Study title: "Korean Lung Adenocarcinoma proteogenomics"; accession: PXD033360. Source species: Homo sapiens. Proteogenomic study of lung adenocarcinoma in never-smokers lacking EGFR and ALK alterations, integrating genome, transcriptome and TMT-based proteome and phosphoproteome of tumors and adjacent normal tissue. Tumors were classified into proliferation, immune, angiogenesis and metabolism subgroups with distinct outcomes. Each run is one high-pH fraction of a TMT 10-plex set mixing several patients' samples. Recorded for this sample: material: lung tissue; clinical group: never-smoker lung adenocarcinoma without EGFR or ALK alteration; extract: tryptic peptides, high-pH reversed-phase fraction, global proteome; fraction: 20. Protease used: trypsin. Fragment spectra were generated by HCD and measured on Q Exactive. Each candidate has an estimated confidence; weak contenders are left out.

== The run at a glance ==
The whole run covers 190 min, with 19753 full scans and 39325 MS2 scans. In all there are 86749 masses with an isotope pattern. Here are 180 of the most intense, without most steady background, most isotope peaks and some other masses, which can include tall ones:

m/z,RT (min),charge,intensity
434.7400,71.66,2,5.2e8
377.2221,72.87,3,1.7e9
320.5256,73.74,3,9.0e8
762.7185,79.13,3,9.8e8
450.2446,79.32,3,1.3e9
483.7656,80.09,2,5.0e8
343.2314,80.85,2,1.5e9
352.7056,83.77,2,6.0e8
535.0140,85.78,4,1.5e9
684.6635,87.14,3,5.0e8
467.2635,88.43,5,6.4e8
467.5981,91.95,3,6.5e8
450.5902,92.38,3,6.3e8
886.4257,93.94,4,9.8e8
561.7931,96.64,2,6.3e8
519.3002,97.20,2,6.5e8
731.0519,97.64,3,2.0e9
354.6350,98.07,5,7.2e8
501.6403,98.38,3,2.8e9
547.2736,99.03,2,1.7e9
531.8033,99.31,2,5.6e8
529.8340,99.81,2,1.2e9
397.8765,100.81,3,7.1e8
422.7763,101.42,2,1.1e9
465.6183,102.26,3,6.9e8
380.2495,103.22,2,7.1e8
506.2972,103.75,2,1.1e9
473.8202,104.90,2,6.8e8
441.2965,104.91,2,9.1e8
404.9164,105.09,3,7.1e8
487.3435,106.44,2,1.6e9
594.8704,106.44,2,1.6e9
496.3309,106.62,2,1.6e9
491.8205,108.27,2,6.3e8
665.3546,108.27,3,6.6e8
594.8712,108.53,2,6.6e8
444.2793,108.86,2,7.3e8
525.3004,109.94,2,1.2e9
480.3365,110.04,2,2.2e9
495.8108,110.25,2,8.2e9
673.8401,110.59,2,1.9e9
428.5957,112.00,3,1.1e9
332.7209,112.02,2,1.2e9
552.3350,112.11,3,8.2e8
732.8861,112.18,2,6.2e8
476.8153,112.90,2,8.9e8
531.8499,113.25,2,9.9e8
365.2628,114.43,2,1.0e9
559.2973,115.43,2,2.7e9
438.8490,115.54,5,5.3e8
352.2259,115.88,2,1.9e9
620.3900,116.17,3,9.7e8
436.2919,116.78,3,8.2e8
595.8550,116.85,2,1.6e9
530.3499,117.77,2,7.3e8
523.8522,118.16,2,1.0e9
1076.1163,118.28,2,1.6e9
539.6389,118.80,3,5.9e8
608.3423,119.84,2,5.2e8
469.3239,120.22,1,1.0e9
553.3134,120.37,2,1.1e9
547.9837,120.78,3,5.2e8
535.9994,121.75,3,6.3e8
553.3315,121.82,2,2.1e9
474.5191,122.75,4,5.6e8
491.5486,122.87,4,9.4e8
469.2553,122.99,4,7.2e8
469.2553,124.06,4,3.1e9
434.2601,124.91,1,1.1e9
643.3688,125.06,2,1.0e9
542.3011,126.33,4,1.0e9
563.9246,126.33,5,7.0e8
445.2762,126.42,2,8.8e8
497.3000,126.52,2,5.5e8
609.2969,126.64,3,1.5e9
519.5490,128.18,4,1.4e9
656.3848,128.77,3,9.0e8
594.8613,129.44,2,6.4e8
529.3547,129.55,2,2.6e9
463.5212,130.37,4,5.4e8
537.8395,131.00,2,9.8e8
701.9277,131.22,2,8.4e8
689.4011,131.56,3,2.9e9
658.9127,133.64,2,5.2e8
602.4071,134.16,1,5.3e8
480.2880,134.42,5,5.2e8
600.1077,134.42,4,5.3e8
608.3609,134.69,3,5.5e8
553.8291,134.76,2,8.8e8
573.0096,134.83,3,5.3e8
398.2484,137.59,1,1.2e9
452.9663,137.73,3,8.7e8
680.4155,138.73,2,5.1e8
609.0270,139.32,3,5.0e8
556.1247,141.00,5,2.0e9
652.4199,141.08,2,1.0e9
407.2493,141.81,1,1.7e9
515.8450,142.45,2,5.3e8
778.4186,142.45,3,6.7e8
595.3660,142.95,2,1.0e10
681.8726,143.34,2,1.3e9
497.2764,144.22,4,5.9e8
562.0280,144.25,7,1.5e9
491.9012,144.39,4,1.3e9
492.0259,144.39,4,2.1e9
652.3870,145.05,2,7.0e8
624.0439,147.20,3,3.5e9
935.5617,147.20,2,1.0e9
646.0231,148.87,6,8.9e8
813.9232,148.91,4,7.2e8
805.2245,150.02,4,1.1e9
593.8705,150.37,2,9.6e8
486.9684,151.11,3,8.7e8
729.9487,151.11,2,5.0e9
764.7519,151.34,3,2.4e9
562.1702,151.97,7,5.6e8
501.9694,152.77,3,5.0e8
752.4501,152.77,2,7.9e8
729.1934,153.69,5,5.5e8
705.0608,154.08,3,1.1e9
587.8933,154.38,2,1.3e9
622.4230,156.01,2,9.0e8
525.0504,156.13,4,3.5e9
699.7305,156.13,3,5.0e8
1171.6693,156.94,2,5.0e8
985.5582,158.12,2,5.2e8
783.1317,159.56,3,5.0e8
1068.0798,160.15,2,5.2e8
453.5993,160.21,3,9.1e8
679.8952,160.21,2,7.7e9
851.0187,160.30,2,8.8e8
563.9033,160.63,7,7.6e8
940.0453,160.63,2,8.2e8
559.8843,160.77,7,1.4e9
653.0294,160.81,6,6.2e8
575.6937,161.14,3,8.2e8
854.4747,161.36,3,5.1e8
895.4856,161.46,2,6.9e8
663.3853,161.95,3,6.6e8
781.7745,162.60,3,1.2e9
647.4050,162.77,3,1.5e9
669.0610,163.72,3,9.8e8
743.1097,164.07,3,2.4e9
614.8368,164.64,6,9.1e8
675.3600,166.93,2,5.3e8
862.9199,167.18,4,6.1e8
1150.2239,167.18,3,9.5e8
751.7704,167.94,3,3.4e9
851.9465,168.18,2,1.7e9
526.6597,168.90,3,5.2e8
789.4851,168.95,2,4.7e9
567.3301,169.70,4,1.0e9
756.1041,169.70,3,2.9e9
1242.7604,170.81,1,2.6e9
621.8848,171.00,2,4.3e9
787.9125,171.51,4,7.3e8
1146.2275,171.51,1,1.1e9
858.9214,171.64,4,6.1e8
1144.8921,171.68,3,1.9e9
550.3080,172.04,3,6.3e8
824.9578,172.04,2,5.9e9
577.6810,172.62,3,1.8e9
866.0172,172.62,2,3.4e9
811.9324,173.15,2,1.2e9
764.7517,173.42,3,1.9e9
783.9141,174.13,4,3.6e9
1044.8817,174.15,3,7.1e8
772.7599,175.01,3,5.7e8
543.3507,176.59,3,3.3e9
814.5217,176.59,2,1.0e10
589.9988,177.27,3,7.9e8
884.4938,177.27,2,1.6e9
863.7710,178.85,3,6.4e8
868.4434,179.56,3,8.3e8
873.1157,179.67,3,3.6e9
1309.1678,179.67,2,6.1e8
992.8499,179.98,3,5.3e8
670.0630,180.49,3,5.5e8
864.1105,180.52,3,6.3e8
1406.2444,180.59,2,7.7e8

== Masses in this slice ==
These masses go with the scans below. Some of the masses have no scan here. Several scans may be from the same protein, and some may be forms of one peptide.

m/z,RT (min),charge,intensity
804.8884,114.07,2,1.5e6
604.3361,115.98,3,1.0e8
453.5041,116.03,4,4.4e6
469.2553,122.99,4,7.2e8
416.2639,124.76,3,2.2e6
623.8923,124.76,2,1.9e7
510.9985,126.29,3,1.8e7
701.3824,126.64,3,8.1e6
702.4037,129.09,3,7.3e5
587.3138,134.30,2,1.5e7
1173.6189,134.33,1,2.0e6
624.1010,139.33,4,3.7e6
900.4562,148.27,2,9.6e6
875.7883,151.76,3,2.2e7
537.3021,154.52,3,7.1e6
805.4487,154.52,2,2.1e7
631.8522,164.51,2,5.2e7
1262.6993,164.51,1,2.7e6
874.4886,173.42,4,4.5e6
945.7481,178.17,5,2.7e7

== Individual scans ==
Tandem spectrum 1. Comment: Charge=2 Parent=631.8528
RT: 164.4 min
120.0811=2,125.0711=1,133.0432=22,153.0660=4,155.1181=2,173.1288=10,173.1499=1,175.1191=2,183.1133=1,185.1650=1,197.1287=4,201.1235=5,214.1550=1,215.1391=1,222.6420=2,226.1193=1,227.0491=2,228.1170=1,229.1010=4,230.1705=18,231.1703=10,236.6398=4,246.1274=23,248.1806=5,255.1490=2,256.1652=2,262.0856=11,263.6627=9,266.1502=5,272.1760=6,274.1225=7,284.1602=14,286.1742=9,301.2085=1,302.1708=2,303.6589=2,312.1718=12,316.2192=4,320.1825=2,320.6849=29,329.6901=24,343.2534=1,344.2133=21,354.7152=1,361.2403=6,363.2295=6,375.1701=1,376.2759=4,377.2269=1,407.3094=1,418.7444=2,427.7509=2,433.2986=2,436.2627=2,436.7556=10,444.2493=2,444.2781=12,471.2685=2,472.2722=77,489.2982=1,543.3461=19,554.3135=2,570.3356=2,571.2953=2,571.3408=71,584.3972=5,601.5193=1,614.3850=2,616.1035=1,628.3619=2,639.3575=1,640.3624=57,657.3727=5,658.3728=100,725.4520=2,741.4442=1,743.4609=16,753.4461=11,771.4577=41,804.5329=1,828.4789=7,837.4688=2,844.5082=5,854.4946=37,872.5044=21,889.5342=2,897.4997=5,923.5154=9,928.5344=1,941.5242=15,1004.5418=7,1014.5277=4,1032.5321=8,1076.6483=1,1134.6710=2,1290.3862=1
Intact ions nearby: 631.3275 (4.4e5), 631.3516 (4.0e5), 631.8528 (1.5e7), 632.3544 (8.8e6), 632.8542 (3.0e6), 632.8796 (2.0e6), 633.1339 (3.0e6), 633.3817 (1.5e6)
Best hit: [+229.1629]-NQVSLTC[+57.0215]LV
Estimated probability: 99%
Could also be: -
From: Immunoglobulin gamma-1 heavy chain (P0DOX5) (or a close relative)
Fragment annotation: 133.0432 is imm C(cam); 173.1288 is int. SL-CO; 183.1133 is int. SL-H2O; 197.1287 is int. LT-H2O; 201.1235 is int. SL; 215.1391 is int. LT; 230.1705 is intact tag; 231.1703 is y2; 246.1274 is int. C[+57.0215]L-CO; 262.0856 is int. TC[+57.0215]; 274.1225 is int. C[+57.0215]L; 284.1602 is int. SLT-H2O; 302.1708 is int. SLT; 316.2192 is a1; 344.2133 is b1; 375.1701 is int. LTC[+57.0215]; 444.2781 is a2; 472.2722 is b2; 543.3461 is a3; 554.3135 is b3-NH3; 571.3408 is b3; 640.3624 is b4-H2O; 658.3728 is b4; 743.4609 is a5; 753.4461 is b5-H2O; 771.4577 is b5; 844.5082 is a6; 854.4946 is b6-H2O; 872.5044 is b6; 1004.5418 is a7; 1014.5277 is b7-H2O; 1032.5321 is b7

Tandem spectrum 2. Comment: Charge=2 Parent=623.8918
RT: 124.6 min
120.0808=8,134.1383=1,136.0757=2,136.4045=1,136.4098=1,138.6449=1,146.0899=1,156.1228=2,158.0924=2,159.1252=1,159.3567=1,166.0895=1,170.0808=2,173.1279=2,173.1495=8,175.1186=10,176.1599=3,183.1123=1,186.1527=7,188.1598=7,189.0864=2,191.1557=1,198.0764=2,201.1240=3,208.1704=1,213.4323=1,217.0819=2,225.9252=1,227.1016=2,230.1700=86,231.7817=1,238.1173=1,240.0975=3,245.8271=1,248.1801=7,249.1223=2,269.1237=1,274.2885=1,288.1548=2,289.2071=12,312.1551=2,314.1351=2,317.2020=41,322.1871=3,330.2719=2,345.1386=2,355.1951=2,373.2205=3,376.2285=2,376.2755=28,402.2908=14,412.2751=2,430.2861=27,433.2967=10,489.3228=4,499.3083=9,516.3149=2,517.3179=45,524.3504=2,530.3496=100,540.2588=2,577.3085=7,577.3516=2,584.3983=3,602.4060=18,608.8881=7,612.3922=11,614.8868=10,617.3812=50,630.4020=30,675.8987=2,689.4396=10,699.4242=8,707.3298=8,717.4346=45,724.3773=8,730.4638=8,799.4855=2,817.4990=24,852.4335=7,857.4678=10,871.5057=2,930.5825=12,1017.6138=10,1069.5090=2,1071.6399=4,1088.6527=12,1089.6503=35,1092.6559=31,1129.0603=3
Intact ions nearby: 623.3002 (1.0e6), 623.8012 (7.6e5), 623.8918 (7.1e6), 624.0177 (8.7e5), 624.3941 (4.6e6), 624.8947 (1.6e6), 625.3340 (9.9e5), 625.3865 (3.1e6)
Best hit: [+229.1629]-SLSLSPGK[+229.1629]
Estimated probability: 99%
Could also be: -
From: Immunoglobulin gamma-1 heavy chain (P0DOX5)
Fragment annotation: 173.1279 is int. LS-CO; 183.1123 is int. LS-H2O; 201.1240 is int. LS; 230.1700 is intact tag; 288.1548 is int. SLS; 289.2071 is a1; 317.2020 is b1; 355.1951 is int. LSPG; 376.2755 is y1; 402.2908 is a2; 412.2751 is b2-H2O; 430.2861 is b2; 433.2967 is y2; 489.3228 is a3; 499.3083 is b3-H2O; 517.3179 is b3; 530.3496 is y3; 602.4060 is a4; 612.3922 is b4-H2O; 614.8868 is p-H2O²⁺; 617.3812 is y4; 630.4020 is b4; 689.4396 is a5; 699.4242 is b5-H2O; 717.4346 is b5; 730.4638 is y5; 799.4855 is y6-H2O; 817.4990 is y6; 871.5057 is b7; 930.5825 is y7

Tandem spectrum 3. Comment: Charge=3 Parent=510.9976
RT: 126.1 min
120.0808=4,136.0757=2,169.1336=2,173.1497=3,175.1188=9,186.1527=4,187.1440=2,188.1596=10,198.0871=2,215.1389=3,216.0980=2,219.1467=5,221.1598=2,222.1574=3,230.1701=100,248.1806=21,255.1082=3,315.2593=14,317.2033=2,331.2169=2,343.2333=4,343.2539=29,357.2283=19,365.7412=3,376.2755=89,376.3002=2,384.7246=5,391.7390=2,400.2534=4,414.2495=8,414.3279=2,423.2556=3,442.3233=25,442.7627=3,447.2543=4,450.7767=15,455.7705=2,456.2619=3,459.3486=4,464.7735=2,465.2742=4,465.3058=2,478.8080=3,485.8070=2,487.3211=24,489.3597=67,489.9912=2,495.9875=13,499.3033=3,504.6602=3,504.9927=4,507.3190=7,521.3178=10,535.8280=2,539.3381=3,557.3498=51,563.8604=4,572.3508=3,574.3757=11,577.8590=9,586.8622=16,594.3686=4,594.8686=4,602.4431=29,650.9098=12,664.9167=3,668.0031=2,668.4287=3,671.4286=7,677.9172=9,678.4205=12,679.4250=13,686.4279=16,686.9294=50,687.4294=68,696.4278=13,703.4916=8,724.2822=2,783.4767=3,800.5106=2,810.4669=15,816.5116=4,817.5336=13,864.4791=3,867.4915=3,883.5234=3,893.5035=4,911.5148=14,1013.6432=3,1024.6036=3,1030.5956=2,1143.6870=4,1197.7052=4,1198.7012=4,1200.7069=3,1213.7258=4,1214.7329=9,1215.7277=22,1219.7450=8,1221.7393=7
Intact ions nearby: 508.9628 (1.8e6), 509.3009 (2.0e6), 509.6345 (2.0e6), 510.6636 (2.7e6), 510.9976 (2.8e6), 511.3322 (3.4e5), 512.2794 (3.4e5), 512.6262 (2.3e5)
Best hit: [+229.1629]-LVDRNTLLK[+229.1629] picked at isotope +1
Estimated probability: 99%
Could also be: -
From: Cysteine--tRNA ligase, cytoplasmic (CARS1, P49589)
Fragment annotation: 187.1440 is int. TL-CO; 198.0871 is int. NT-H2O; 215.1389 is int. TL; 216.0980 is int. NT; 230.1701 is intact tag; 315.2593 is a1; 343.2539 is b1; 357.2283 is b4²⁺; 376.2755 is y1; 414.2495 is b5²⁺; 414.3279 is a2; 442.3233 is b2; 455.7705 is b6-H2O²⁺; 456.2619 is b6-NH3²⁺; 464.7735 is b6²⁺; 465.2742 is b6²⁺ iso1; 478.8080 is y6-NH3²⁺; 487.3211 is y6²⁺; 489.3597 is y2; 504.6602 is p-H2O³⁺; 504.9927 is p-NH3³⁺; 521.3178 is b7²⁺; 535.8280 is y7-H2O²⁺; 539.3381 is b3-H2O; 557.3498 is b3; 577.8590 is b8²⁺; 594.3686 is y8²⁺; 594.8686 is y8²⁺ iso1; 602.4431 is y3; 696.4278 is b4-NH3; 703.4916 is y4; 800.5106 is y5-NH3; 810.4669 is b5-NH3; 817.5336 is y5; 911.5148 is b6-NH3; 1024.6036 is b7-NH3

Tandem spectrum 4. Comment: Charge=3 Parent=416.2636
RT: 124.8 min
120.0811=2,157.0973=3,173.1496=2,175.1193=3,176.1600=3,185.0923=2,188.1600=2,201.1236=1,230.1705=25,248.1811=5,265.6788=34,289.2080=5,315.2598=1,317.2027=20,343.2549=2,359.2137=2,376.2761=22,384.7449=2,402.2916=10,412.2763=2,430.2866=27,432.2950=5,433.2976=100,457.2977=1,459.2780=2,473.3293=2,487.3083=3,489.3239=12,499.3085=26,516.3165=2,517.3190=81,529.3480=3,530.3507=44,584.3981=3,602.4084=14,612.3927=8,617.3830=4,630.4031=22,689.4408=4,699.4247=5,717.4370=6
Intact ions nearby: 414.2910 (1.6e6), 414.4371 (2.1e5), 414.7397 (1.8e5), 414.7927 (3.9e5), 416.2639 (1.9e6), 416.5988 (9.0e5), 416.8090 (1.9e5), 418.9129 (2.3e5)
The same neutral mass as scan 2, at another charge and at about the same time. Recurring here: scan 2's b2, b3, b4, b5, y1, y2, y3 and y4.
Best hit: [+229.1629]-SLSLSPGK[+229.1629]
Estimated probability: 99%
Could also be: -
From: Immunoglobulin gamma-1 heavy chain (P0DOX5)
Fragment annotation: 157.0973 is int. SP-CO; 185.0923 is int. SP; 201.1236 is int. LS; 230.1705 is intact tag; 265.6788 is y3²⁺; 289.2080 is a1; 317.2027 is b1; 376.2761 is y1; 402.2916 is a2; 412.2763 is b2-H2O; 430.2866 is b2; 433.2976 is y2; 489.3239 is a3; 499.3085 is b3-H2O; 517.3190 is b3; 530.3507 is y3; 602.4084 is a4; 612.3927 is b4-H2O; 617.3830 is y4; 630.4031 is b4; 689.4408 is a5; 699.4247 is b5-H2O; 717.4370 is b5

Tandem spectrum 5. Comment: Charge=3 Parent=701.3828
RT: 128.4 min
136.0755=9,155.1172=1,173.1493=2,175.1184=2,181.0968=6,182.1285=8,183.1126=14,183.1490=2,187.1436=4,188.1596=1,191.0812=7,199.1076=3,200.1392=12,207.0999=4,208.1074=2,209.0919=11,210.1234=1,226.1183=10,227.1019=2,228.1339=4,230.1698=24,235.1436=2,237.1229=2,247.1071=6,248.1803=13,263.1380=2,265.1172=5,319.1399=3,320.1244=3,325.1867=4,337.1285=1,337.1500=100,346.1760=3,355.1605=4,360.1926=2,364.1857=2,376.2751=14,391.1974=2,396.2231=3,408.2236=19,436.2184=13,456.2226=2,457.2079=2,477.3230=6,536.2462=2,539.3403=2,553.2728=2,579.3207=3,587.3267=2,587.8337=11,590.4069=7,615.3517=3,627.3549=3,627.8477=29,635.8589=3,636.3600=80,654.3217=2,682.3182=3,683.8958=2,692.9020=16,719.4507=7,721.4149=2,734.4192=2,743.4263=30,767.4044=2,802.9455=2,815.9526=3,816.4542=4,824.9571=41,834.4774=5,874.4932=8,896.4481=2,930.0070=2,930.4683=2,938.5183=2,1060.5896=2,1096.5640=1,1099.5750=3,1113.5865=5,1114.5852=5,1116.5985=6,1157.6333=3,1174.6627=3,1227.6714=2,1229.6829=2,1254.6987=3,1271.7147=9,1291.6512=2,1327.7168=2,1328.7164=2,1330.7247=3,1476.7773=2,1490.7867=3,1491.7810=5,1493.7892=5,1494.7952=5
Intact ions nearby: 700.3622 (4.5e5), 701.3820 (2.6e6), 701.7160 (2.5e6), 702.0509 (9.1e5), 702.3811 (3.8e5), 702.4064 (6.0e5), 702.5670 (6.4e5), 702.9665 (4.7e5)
Best hit: EPQVYTLPPSRDELTK[+229.1629]
Estimated probability: 99%
Could also be: -
From: Immunoglobulin gamma-1 heavy chain (P0DOX5) (or a close relative)
Fragment annotation: 136.0755 is imm Y; 199.1076 is a2; 200.1392 is int. QV-CO; 209.0919 is b2-H2O; 226.1183 is int. PQ; 227.1019 is b2; 228.1339 is int. QV; 230.1698 is intact tag; 235.1436 is int. VY-CO; 237.1229 is int. YT-CO; 247.1071 is int. YT-H2O; 263.1380 is int. VY; 265.1172 is int. YT; 325.1867 is int. PQV; 337.1500 is b3-H2O; 346.1760 is int. VYT-H2O; 355.1605 is b3; 364.1857 is int. VYT; 376.2751 is y1; 391.1974 is int. QVY; 436.2184 is b4-H2O; 456.2226 is int. PSRD; 477.3230 is y2; 553.2728 is int. PPSRD; 579.3207 is y8-NH3²⁺; 587.8337 is y8²⁺; 590.4069 is y3; 627.3549 is y9-H2O²⁺; 627.8477 is y9-NH3²⁺; 636.3600 is y9²⁺; 682.3182 is int. PPSRDE; 683.8958 is y10-H2O²⁺; 692.9020 is y10²⁺; 719.4507 is y4; 734.4192 is y11-H2O²⁺; 743.4263 is y11²⁺; 815.9526 is y12-H2O²⁺; 816.4542 is y12-H2O²⁺ iso1; 824.9571 is y12²⁺; 834.4774 is y5; 874.4932 is y13²⁺; 930.0070 is y14-NH3²⁺; 938.5183 is y14²⁺; 1060.5896 is y7-NH3; 1157.6333 is y8-NH3; 1174.6627 is y8; 1254.6987 is y9-NH3; 1271.7147 is y9

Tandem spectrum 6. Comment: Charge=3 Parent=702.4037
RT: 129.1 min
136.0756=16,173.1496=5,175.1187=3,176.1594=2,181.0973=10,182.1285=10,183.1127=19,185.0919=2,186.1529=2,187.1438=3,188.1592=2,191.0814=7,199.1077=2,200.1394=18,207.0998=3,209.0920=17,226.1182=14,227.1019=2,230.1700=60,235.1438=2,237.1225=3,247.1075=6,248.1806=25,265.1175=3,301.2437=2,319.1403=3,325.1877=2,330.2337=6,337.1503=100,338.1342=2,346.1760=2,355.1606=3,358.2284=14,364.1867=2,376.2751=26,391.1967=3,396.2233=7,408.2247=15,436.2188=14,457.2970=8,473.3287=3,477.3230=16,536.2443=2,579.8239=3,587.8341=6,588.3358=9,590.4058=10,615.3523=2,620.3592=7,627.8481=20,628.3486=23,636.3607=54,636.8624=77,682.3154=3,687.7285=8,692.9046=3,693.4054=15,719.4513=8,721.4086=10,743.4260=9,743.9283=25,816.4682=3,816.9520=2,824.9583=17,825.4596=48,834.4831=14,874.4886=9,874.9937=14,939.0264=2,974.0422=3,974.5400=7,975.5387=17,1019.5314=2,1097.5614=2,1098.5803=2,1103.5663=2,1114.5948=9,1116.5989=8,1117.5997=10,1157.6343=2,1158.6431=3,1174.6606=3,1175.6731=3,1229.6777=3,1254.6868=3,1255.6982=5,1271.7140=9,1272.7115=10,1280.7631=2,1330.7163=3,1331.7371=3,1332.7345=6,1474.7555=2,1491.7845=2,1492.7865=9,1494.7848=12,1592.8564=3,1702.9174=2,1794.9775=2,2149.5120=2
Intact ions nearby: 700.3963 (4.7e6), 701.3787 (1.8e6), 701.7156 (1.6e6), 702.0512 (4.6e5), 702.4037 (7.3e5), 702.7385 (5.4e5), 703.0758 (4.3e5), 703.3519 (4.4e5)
Against scan 5, this peptide measures about 3.06 Da heavier. Shared peaks include scan 5's y3, y4, y8, y8²⁺, y10²⁺, y11²⁺, y12²⁺ and y13²⁺. Shifted by that mass: that scan's b3 to 358.2284 (b1 here).
Best hit: [+229.1629]-QVYTLPPSRDELTK[+229.1629]
Estimated probability: 99%
Could also be: -
From: Immunoglobulin gamma-1 heavy chain (P0DOX5) (or a close relative)
Fragment annotation: 136.0756 is imm Y; 230.1700 is intact tag; 330.2337 is a1; 346.1760 is int. VYT-H2O; 358.2284 is b1; 364.1867 is int. VYT; 376.2751 is y1; 457.2970 is b2; 477.3230 is y2; 587.8341 is y8²⁺; 590.4058 is y3; 620.3592 is b3; 682.3154 is int. PPSRDE; 692.9046 is y10²⁺; 719.4513 is y4; 721.4086 is b4; 743.4260 is y11²⁺; 824.9583 is y12²⁺; 834.4831 is b5; 874.4886 is y13²⁺; 874.9937 is y13²⁺ iso1; 1157.6343 is y8-NH3; 1158.6431 is y8-NH3 iso1; 1174.6606 is y8; 1175.6731 is y8 iso1

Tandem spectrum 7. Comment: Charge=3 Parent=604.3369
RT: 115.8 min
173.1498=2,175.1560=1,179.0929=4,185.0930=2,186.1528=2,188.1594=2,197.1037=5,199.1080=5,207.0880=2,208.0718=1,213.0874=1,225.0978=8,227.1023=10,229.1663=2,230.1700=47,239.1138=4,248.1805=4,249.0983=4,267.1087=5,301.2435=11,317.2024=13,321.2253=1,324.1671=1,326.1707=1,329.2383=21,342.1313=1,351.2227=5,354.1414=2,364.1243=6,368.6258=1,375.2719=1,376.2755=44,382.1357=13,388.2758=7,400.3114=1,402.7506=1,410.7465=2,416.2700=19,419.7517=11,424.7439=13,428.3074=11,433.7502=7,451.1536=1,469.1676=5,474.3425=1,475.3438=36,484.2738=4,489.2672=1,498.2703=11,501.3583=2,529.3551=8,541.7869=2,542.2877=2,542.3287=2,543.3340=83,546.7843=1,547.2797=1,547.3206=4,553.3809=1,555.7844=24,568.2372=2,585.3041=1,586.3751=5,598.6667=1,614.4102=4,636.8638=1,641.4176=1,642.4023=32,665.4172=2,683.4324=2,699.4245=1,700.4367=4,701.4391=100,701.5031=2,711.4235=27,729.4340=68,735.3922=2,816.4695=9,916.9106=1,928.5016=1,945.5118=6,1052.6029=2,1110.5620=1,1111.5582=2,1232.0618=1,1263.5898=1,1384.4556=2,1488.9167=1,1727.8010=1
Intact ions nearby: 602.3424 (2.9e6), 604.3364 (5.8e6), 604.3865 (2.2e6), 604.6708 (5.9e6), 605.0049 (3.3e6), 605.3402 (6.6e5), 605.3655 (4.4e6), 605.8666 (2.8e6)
Best hit: [+229.1629]-VVDVSHEDPEVK[+229.1629]
Estimated probability: 99%
Could also be: -
From: Immunoglobulin gamma-1 heavy chain (P0DOX5) (or a close relative)
Fragment annotation: 185.0930 is int. DP-CO; 197.1037 is int. SH-CO; 199.1080 is int. PE-CO; 207.0880 is int. SH-H2O; 213.0874 is int. DP; 225.0978 is int. SH; 227.1023 is int. PE; 230.1700 is intact tag; 239.1138 is int. HE-CO; 249.0983 is int. HE-H2O; 267.1087 is int. HE; 301.2435 is a1; 324.1671 is int. VSH; 326.1707 is int. PEV; 329.2383 is b1; 342.1313 is int. EDP; 351.2227 is y4²⁺; 354.1414 is int. SHE; 364.1243 is int. HED-H2O; 376.2755 is y1; 382.1357 is int. HED; 400.3114 is a2; 424.7439 is b6-H2O²⁺; 428.3074 is b2; 433.7502 is b6²⁺; 469.1676 is int. SHED; 475.3438 is y2; 489.2672 is b7-H2O²⁺; 498.2703 is b7²⁺; 541.7869 is y7²⁺; 542.2877 is y7²⁺ iso1; 543.3340 is b3; 546.7843 is b8-H2O²⁺; 555.7844 is b8²⁺; 585.3041 is y8²⁺; 586.3751 is y3-H2O; 598.6667 is p-NH3³⁺; 614.4102 is a4; 642.4023 is b4; 683.4324 is y4-H2O; 701.4391 is y4; 711.4235 is b5-H2O; 729.4340 is b5; 816.4695 is y5; 945.5118 is y6; 1110.5620 is b8; 1111.5582 is b8 iso1

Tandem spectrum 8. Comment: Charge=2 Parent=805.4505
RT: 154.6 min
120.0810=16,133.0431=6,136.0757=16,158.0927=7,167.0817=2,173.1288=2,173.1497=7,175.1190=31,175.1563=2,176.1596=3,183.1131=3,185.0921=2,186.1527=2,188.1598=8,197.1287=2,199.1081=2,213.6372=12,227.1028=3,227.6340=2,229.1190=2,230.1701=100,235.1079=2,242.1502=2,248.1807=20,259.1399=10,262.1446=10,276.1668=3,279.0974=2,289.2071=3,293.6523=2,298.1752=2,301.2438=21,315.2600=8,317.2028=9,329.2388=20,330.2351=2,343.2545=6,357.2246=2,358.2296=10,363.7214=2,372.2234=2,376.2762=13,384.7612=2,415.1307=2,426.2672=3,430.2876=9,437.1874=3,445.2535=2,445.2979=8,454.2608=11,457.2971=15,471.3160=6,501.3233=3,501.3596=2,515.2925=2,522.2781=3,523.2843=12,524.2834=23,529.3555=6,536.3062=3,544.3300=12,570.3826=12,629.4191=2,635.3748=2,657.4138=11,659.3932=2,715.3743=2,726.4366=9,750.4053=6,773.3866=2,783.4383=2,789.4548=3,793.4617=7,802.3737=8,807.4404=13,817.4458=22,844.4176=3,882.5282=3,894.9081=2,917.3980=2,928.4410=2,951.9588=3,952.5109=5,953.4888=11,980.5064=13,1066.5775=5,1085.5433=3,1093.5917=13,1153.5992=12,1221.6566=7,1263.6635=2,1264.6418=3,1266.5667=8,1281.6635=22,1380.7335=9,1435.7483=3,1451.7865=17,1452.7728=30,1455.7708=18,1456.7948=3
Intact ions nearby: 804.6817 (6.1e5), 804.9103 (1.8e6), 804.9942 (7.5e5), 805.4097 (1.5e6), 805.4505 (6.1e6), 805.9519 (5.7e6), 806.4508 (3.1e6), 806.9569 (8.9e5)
Best hit: [+229.1629]-VQSLC[+57.0215]YLQLTR
Estimated probability: 99%
Could also be: -
From: WD repeat and FYVE domain-containing protein 1 (WDFY1, Q8IWB7)
Fragment annotation: 133.0431 is imm C(cam); 136.0757 is imm Y; 158.0927 is y1-NH3; 175.1190 is y1; 230.1701 is intact tag; 259.1399 is y2-NH3; 276.1668 is y2; 301.2438 is a1; 329.2388 is b1; 372.2234 is y3-NH3; 437.1874 is int. LC[+57.0215]Y; 457.2971 is b2; 544.3300 is b3; 629.4191 is a4; 657.4138 is b4; 789.4548 is a5; 793.4617 is y6; 817.4458 is b5; 952.5109 is a6; 953.4888 is y7; 980.5064 is b6; 1066.5775 is y8; 1093.5917 is b7; 1153.5992 is y9; 1221.6566 is b8; 1263.6635 is y10-H2O; 1264.6418 is y10-NH3; 1281.6635 is y10

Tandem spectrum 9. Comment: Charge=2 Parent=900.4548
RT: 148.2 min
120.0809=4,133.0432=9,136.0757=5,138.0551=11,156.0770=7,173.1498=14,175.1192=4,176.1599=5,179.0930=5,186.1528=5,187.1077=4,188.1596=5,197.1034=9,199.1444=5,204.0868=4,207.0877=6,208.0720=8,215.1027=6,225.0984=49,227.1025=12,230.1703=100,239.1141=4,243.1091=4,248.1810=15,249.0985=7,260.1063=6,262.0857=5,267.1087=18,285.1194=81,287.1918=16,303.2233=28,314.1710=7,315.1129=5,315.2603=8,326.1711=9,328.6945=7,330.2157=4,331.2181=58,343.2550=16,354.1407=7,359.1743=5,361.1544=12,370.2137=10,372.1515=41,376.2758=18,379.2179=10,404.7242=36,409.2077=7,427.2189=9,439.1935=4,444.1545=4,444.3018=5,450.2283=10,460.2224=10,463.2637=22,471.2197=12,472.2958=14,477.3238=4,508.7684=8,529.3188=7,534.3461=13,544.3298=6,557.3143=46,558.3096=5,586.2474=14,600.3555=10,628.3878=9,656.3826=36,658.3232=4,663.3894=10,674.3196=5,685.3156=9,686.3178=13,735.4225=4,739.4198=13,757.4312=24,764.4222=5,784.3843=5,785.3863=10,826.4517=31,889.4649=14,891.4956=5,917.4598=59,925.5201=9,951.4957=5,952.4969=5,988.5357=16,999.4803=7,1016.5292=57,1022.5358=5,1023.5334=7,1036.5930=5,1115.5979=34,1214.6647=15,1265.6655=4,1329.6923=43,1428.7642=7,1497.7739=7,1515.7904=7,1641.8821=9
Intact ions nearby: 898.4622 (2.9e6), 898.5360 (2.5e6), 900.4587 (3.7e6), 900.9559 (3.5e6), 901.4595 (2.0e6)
Best hit: [+229.1629]-TPEVTC[+57.0215]VVVDVSHE
Estimated probability: 99%
Could also be: -
From: Immunoglobulin gamma-1 heavy chain (P0DOX5) (or a close relative)
Fragment annotation: 133.0432 is imm C(cam); 187.1077 is int. VS; 197.1034 is int. SH-CO; 199.1444 is int. VV; 207.0877 is int. SH-H2O; 215.1027 is int. VD; 225.0984 is int. SH; 227.1025 is int. PE; 230.1703 is intact tag; 260.1063 is int. C[+57.0215]V; 262.0857 is int. TC[+57.0215]; 267.1087 is y2-H2O; 285.1194 is y2; 303.2233 is a1; 314.1710 is int. VVD; 326.1711 is int. PEV; 331.2181 is b1; 354.1407 is y3-H2O; 359.1743 is int. C[+57.0215]VV; 361.1544 is int. VTC[+57.0215]; 372.1515 is y3; 427.2189 is int. PEVT; 439.1935 is int. DVSH; 460.2224 is int. VTC[+57.0215]V; 471.2197 is y4; 529.3188 is a3; 557.3143 is b3; 586.2474 is y5; 628.3878 is a4; 656.3826 is b4; 685.3156 is y6; 686.3178 is int. PEVTC[+57.0215]V; 739.4198 is b5-H2O; 757.4312 is b5; 784.3843 is y7; 889.4649 is a6; 917.4598 is b6; 988.5357 is a7; 1016.5292 is b7; 1115.5979 is b8; 1214.6647 is b9; 1329.6923 is b10; 1428.7642 is b11; 1497.7739 is b12-H2O; 1515.7904 is b12

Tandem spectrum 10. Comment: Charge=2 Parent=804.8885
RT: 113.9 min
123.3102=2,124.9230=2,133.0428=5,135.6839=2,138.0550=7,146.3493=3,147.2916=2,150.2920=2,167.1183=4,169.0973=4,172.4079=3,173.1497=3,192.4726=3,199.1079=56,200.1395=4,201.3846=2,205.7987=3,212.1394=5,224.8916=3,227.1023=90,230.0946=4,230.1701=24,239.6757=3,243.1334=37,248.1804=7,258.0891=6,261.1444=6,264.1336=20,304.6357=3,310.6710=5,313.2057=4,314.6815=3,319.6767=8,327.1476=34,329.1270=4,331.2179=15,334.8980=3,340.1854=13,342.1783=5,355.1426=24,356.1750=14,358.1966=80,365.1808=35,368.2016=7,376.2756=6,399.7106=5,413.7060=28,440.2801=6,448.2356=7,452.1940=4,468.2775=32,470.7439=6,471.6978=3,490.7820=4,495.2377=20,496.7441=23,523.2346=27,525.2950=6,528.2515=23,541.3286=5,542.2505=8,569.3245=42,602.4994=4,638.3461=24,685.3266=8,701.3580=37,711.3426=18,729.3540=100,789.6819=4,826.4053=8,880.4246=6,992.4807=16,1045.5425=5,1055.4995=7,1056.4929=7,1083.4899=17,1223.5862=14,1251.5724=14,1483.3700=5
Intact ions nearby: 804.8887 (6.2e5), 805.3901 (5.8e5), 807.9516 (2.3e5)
Best hit: [+229.1629]-THTC[+57.0215]PPC[+57.0215]PAPEL
Estimated probability: 99%
Could also be: -
From: Immunoglobulin gamma-1 heavy chain (P0DOX5) (or a close relative)
Fragment annotation: 133.0428 is imm C(cam); 230.1701 is intact tag; 243.1334 is y2-H2O; 261.1444 is y2; 329.1270 is int. C[+57.0215]PA; 331.2179 is b1; 340.1854 is y3-H2O; 355.1426 is int. C[+57.0215]PP; 358.1966 is y3; 440.2801 is a2; 452.1940 is int. PPC[+57.0215]P; 468.2775 is b2; 523.2346 is int. PPC[+57.0215]PA; 541.3286 is a3; 542.2505 is b7²⁺; 569.3245 is b3; 701.3580 is a4; 711.3426 is b4-H2O; 729.3540 is b4; 826.4053 is b5; 880.4246 is y8; 1055.4995 is a7; 1083.4899 is b7; 1223.5862 is a9; 1251.5724 is b9

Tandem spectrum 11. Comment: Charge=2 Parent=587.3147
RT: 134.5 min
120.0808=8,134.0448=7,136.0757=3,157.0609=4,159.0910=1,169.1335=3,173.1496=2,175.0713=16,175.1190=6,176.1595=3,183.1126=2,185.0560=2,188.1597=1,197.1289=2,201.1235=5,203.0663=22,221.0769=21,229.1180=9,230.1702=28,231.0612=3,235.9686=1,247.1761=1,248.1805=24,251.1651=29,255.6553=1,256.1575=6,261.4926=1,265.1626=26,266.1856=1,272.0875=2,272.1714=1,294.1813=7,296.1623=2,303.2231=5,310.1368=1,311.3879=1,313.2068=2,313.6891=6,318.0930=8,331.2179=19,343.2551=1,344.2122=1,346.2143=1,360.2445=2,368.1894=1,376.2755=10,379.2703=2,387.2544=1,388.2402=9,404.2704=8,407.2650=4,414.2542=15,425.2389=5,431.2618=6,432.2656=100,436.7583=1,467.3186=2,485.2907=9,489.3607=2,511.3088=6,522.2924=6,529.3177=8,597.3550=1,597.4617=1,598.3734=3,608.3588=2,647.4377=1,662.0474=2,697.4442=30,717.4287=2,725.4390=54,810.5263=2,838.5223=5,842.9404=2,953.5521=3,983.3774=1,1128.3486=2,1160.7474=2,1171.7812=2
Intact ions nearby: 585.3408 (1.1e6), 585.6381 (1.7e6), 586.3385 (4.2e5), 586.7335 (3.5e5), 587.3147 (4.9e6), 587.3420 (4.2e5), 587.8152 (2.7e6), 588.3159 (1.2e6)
Best hit: [+229.1629]-TTPPVLDSD
Estimated probability: 99%
Could also be: -
From: Immunoglobulin gamma-1 heavy chain (P0DOX5) (or a close relative)
Fragment annotation: 134.0448 is y1; 169.1335 is int. PV-CO; 197.1289 is int. PV; 201.1235 is int. LD-CO; 203.0663 is y2-H2O; 221.0769 is y2; 229.1180 is int. LD; 230.1702 is intact tag; 294.1813 is int. PPV; 296.1623 is int. TPP; 303.2231 is a1; 318.0930 is y3-H2O; 331.2179 is b1; 404.2704 is a2; 407.2650 is int. PPVL; 414.2542 is b2-H2O; 425.2389 is int. PVLD; 432.2656 is b2; 511.3088 is b3-H2O; 522.2924 is int. PPVLD; 529.3177 is b3; 608.3588 is b4-H2O; 697.4442 is a5; 725.4390 is b5; 810.5263 is a6; 838.5223 is b6; 953.5521 is b7

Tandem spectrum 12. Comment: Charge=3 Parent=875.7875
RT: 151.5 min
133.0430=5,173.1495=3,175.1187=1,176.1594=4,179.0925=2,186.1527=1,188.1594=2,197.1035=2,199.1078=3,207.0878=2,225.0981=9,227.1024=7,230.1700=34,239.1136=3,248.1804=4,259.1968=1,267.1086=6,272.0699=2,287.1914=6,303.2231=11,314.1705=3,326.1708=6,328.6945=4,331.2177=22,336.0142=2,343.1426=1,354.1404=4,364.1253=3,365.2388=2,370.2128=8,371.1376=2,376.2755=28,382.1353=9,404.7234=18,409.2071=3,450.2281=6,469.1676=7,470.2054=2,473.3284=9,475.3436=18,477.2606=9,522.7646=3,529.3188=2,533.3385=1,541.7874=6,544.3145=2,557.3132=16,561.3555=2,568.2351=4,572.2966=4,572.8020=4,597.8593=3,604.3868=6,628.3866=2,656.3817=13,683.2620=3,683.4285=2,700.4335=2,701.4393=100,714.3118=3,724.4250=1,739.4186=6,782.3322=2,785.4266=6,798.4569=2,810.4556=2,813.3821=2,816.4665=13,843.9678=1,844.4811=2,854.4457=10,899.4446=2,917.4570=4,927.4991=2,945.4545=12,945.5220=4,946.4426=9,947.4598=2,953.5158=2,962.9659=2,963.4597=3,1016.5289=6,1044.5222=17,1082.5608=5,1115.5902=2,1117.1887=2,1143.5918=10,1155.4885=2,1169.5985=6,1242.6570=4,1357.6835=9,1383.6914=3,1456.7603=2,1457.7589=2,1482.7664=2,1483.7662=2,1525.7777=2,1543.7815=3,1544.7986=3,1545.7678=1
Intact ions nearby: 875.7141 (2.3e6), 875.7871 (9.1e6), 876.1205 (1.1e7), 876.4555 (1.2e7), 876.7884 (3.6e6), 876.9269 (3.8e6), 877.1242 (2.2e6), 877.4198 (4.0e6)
Relative to scan 7, this peptide measures about 814.35 Da heavier. The peaks in common include scan 7's y1, y2, y4, y5 and y7²⁺. Shifted by that mass: scan 7's b1 to 1143.5918 (b8 here), b2 to 1242.6570 (b9 here), b3 to 1357.6835 (b10 here), b4 to 1456.7603 (b11 here), b5 to 1543.7815 (b12 here).
Best hit: [+229.1629]-TPEVT[+27.9949]C[+57.0215]VVVDVSHEDPEVK[+229.1629]
Estimated probability: 80%
Could also be: -
From: Immunoglobulin gamma-1 heavy chain (P0DOX5) (or a close relative), if the peptide is right
Fragment annotation: 133.0430 is imm C(cam); 197.1035 is int. SH-CO; 199.1078 is int. PE-CO; 207.0878 is int. SH-H2O; 225.0981 is int. SH; 227.1024 is int. PE; 230.1700 is intact tag; 239.1136 is int. HE-CO; 267.1086 is int. HE; 303.2231 is a1; 314.1705 is int. VVD; 326.1708 is int. PEV; 331.2177 is b1; 354.1404 is int. SHE; 364.1253 is int. HED-H2O; 376.2755 is y1; 382.1353 is int. HED; 469.1676 is int. SHED; 475.3436 is y2; 529.3188 is a3; 541.7874 is y7²⁺; 557.3132 is b3; 604.3868 is y3; 628.3866 is a4; 656.3817 is b4; 683.4285 is y4-H2O; 701.4393 is y4; 714.3118 is int. PEVT[+27.9949]C[+57.0215]V; 785.4266 is b5; 798.4569 is y5-H2O; 816.4665 is y5; 917.4570 is a6; 927.4991 is y6-H2O; 945.4545 is b6; 962.9659 is b15²⁺; 963.4597 is b15²⁺ iso1; 1016.5289 is a7; 1044.5222 is b7; 1082.5608 is y7; 1115.5902 is a8; 1143.5918 is b8; 1169.5985 is y8; 1242.6570 is b9; 1357.6835 is b10; 1383.6914 is y10; 1456.7603 is b11; 1457.7589 is b11 iso1; 1482.7664 is y11; 1483.7662 is y11 iso1; 1525.7777 is b12-H2O; 1543.7815 is b12

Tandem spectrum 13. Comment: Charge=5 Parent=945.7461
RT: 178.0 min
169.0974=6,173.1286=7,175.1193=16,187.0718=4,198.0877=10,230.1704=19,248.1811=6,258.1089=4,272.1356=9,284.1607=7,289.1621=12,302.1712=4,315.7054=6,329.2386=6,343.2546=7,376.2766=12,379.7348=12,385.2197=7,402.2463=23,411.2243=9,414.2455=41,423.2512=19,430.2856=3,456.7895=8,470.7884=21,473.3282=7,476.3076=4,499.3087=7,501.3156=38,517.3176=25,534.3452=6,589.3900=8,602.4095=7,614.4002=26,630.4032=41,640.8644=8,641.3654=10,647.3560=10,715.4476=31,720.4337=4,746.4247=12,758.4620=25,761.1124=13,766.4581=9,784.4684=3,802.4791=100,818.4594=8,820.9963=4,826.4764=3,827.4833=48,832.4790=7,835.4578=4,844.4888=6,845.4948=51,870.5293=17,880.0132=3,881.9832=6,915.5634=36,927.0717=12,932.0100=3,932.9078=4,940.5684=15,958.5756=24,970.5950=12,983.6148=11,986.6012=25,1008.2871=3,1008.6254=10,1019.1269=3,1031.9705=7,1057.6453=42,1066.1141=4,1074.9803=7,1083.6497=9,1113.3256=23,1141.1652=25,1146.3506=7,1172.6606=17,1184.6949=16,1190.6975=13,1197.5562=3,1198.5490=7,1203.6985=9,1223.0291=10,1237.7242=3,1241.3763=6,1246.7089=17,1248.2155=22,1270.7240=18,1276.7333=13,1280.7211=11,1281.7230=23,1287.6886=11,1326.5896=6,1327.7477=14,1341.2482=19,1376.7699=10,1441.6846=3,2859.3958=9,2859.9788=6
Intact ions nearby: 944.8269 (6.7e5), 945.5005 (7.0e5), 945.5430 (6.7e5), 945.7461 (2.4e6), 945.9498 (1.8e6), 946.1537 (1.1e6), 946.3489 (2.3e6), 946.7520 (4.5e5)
Best hit: [+229.1629]-ISSIQSIVPALEIAN[+0.9840]AHRK[+229.1629]PLVIIAEDVDGEALSTLVLNR
Estimated probability: 55%
Could also be: [+229.1629]-ISSIQSIVPALEIANAHRK[+229.1629]PLVIIAEDVDGEALSTLVLNR picked at isotope +1 (30%)
Deamidation and a 13C precursor both add about 1 Da.
From: 60 kDa heat shock protein, mitochondrial (HSPD1, P10809)
Fragment annotation under the best match: 169.0974 is int. PA; 175.1193 is y1; 187.0718 is int. AN[+0.9840]; 230.1704 is intact tag; 258.1089 is int. AN[+0.9840]A; 272.1356 is y2-NH3; 284.1607 is int. LST-H2O; 289.1621 is y2; 302.1712 is int. LST; 343.2546 is b1; 385.2197 is y3-NH3; 402.2463 is y3; 411.2243 is int. PALE; 430.2856 is b2; 499.3087 is b3-H2O; 501.3156 is y4; 517.3176 is b3; 602.4095 is a4; 614.4002 is y5; 630.4032 is b4; 715.4476 is y6; 758.4620 is b5; 784.4684 is y7-H2O; 802.4791 is y7; 827.4833 is b6-H2O; 845.4948 is b6; 915.5634 is y8; 940.5684 is b7-H2O; 958.5756 is b7; 986.6012 is y9; 1008.6254 is b24³⁺; 1057.6453 is b8; 1066.1141 is b18²⁺; 1172.6606 is y11; 1270.7240 is b32³⁺; 1287.6886 is y12

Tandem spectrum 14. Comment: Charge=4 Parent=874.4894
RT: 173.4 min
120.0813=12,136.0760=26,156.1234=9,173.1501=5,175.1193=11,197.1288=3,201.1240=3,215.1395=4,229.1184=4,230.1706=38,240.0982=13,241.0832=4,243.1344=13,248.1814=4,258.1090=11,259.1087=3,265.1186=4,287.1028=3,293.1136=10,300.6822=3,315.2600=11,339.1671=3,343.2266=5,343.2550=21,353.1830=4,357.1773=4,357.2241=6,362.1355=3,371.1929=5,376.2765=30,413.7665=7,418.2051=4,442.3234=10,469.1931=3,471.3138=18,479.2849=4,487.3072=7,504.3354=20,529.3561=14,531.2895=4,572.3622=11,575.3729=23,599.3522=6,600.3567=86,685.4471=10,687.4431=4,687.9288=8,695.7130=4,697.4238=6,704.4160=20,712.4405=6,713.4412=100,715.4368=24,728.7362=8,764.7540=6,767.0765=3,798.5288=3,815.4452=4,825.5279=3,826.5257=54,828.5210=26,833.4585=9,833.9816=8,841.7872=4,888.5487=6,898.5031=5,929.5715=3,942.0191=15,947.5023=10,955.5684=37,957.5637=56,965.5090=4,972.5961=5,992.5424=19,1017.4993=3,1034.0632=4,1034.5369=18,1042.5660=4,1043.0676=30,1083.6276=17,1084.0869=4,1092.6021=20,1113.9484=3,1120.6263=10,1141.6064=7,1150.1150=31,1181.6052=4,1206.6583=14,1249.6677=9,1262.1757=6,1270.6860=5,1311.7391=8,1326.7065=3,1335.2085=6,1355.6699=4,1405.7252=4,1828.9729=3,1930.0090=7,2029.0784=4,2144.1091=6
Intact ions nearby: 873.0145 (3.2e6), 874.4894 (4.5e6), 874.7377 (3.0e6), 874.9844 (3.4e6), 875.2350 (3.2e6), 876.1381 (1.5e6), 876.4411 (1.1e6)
Best hit: [+229.1629]-IQEIIEQLDVTTSEYEK[+229.1629]EK[+229.1629]LNER
Estimated probability: 99%
Could also be: -
From: 60 kDa heat shock protein, mitochondrial (HSPD1, P10809)
Fragment annotation: 136.0760 is imm Y; 175.1193 is y1; 201.1240 is int. VT; 215.1395 is int. EI-CO; 229.1184 is int. LD; 230.1706 is intact tag; 240.0982 is int. QE-H2O; 243.1344 is int. EI; 258.1090 is int. QE; 265.1186 is int. EY-CO; 293.1136 is int. EY; 315.2600 is a1; 343.2550 is b1; 353.1830 is int. QEI-H2O; 357.1773 is int. QLD; 371.1929 is int. QEI; 418.2051 is y3; 471.3138 is b2; 487.3072 is int. EK[+229.1629]; 531.2895 is y4; 572.3622 is a3; 600.3567 is b3; 685.4471 is a4; 687.9288 is y7²⁺; 695.7130 is y13³⁺; 713.4412 is b4; 728.7362 is y14³⁺; 767.0765 is y15³⁺; 798.5288 is a5; 826.5257 is b5; 833.9816 is y9²⁺; 888.5487 is y5; 898.5031 is y10²⁺; 942.0191 is y11²⁺; 955.5684 is b6; 992.5424 is y12²⁺; 1034.0632 is y13-H2O²⁺; 1043.0676 is y13²⁺; 1083.6276 is b7; 1084.0869 is y14-NH3²⁺; 1092.6021 is y14²⁺; 1141.6064 is y15-NH3²⁺; 1150.1150 is y15²⁺; 1206.6583 is y16²⁺; 1262.1757 is y17-NH3²⁺; 1270.6860 is y17²⁺; 1311.7391 is b9; 1326.7065 is y18-NH3²⁺; 1335.2085 is y18²⁺; 1828.9729 is b14

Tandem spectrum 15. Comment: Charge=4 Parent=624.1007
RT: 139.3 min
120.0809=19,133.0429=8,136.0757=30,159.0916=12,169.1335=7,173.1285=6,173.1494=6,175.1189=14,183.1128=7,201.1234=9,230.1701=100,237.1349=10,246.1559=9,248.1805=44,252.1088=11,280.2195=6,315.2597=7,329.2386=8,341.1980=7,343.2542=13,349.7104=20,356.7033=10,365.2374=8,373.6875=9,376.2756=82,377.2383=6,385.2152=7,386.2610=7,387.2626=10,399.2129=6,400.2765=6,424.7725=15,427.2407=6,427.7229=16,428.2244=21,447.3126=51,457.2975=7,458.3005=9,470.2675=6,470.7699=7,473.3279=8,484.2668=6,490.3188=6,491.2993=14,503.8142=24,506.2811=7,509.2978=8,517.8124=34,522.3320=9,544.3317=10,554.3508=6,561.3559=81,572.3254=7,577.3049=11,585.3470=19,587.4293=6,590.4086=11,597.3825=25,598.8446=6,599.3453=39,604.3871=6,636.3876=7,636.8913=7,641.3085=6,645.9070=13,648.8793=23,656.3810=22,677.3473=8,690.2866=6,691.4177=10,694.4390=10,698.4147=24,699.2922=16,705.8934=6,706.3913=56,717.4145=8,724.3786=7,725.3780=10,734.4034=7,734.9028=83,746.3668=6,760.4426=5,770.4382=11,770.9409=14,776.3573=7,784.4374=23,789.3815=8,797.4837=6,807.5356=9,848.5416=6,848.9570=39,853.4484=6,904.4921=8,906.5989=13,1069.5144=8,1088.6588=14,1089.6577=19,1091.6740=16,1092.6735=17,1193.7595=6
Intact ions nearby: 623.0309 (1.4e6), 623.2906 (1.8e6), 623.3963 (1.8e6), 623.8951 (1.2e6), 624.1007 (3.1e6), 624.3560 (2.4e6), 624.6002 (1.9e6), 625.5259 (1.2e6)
Best hit: [+229.1629]-K[+229.1629]FNWYVDGVEVHNAK[+229.1629]
Estimated probability: 99%
Could also be: -
From: Immunoglobulin gamma-1 heavy chain (P0DOX5) (or a close relative)
Fragment annotation: 120.0809 is imm F; 136.0757 is imm Y; 159.0916 is imm W; 230.1701 is intact tag; 237.1349 is int. VH; 252.1088 is int. HN; 341.1980 is y4-NH3²⁺; 349.7104 is y4²⁺; 376.2756 is y1; 424.7725 is b3²⁺; 447.3126 is y2; 509.2978 is b4-NH3²⁺; 517.8124 is b4²⁺; 544.3317 is y3-NH3; 561.3559 is y3; 587.4293 is b1; 599.3453 is b5²⁺; 648.8793 is b6²⁺; 698.4147 is y4; 706.3913 is b7²⁺; 734.9028 is b8²⁺; 784.4374 is b9²⁺; 797.4837 is y5; 848.5416 is b3; 848.9570 is b10²⁺

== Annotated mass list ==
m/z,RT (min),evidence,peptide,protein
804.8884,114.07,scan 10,[+229.1629]-THTC[+57.0215]PPC[+57.0215]PAPEL,Immunoglobulin gamma-1 heavy chain (P0DOX5) (or a close relative)
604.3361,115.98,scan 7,[+229.1629]-VVDVSHEDPEVK[+229.1629],Immunoglobulin gamma-1 heavy chain (P0DOX5) (or a close relative)
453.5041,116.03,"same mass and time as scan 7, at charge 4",[+229.1629]-VVDVSHEDPEVK[+229.1629],Immunoglobulin gamma-1 heavy chain (P0DOX5) (or a close relative)
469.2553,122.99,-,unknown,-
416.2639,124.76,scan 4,[+229.1629]-SLSLSPGK[+229.1629],Immunoglobulin gamma-1 heavy chain (P0DOX5)
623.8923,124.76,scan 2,[+229.1629]-SLSLSPGK[+229.1629],Immunoglobulin gamma-1 heavy chain (P0DOX5)
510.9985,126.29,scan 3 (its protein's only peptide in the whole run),[+229.1629]-LVDRNTLLK[+229.1629] picked at isotope +1,CARS1 (rests on one peptide)
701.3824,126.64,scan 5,EPQVYTLPPSRDELTK[+229.1629],Immunoglobulin gamma-1 heavy chain (P0DOX5) (or a close relative)
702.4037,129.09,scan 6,[+229.1629]-QVYTLPPSRDELTK[+229.1629],Immunoglobulin gamma-1 heavy chain (P0DOX5) (or a close relative)
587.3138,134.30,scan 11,[+229.1629]-TTPPVLDSD,Immunoglobulin gamma-1 heavy chain (P0DOX5) (or a close relative)
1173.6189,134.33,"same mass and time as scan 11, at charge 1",[+229.1629]-TTPPVLDSD,Immunoglobulin gamma-1 heavy chain (P0DOX5) (or a close relative)
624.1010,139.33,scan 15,[+229.1629]-K[+229.1629]FNWYVDGVEVHNAK[+229.1629],Immunoglobulin gamma-1 heavy chain (P0DOX5) (or a close relative)
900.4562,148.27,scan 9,[+229.1629]-TPEVTC[+57.0215]VVVDVSHE,Immunoglobulin gamma-1 heavy chain (P0DOX5) (or a close relative)
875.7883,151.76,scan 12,[+229.1629]-TPEVT[+27.9949]C[+57.0215]VVVDVSHEDPEVK[+229.1629] (uncertain),"Immunoglobulin gamma-1 heavy chain (P0DOX5) (or a close relative), if the peptide is right"
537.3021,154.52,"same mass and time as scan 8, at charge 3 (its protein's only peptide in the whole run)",[+229.1629]-VQSLC[+57.0215]YLQLTR,WDFY1 (rests on one peptide)
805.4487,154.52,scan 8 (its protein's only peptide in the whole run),[+229.1629]-VQSLC[+57.0215]YLQLTR,WDFY1 (rests on one peptide)
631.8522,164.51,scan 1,[+229.1629]-NQVSLTC[+57.0215]LV,Immunoglobulin gamma-1 heavy chain (P0DOX5) (or a close relative)
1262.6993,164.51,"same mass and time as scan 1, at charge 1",[+229.1629]-NQVSLTC[+57.0215]LV,Immunoglobulin gamma-1 heavy chain (P0DOX5) (or a close relative)
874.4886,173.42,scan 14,[+229.1629]-IQEIIEQLDVTTSEYEK[+229.1629]EK[+229.1629]LNER,HSPD1
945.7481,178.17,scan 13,[+229.1629]-ISSIQSIVPALEIAN[+0.9840]AHRK[+229.1629]PLVIIAEDVDGEALSTLVLNR (uncertain),HSPD1

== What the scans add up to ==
- Scans 1, 2, 4, 5, 6, 7, 9, 10, 11 and 15: 9 peptides of Immunoglobulin gamma-1 heavy chain (P0DOX5). These scans cover residues 225-236, 258-290, 347-371, 395-403 and 442-449 of its 449 residues. 8 of the peptides could also come from a close relative. Scan 12 may belong here too.
- Scans 13 and 14: 2 peptides of 60 kDa heat shock protein, mitochondrial (HSPD1, P10809). These scans cover residues 251-290 and 371-393 of its 573 residues.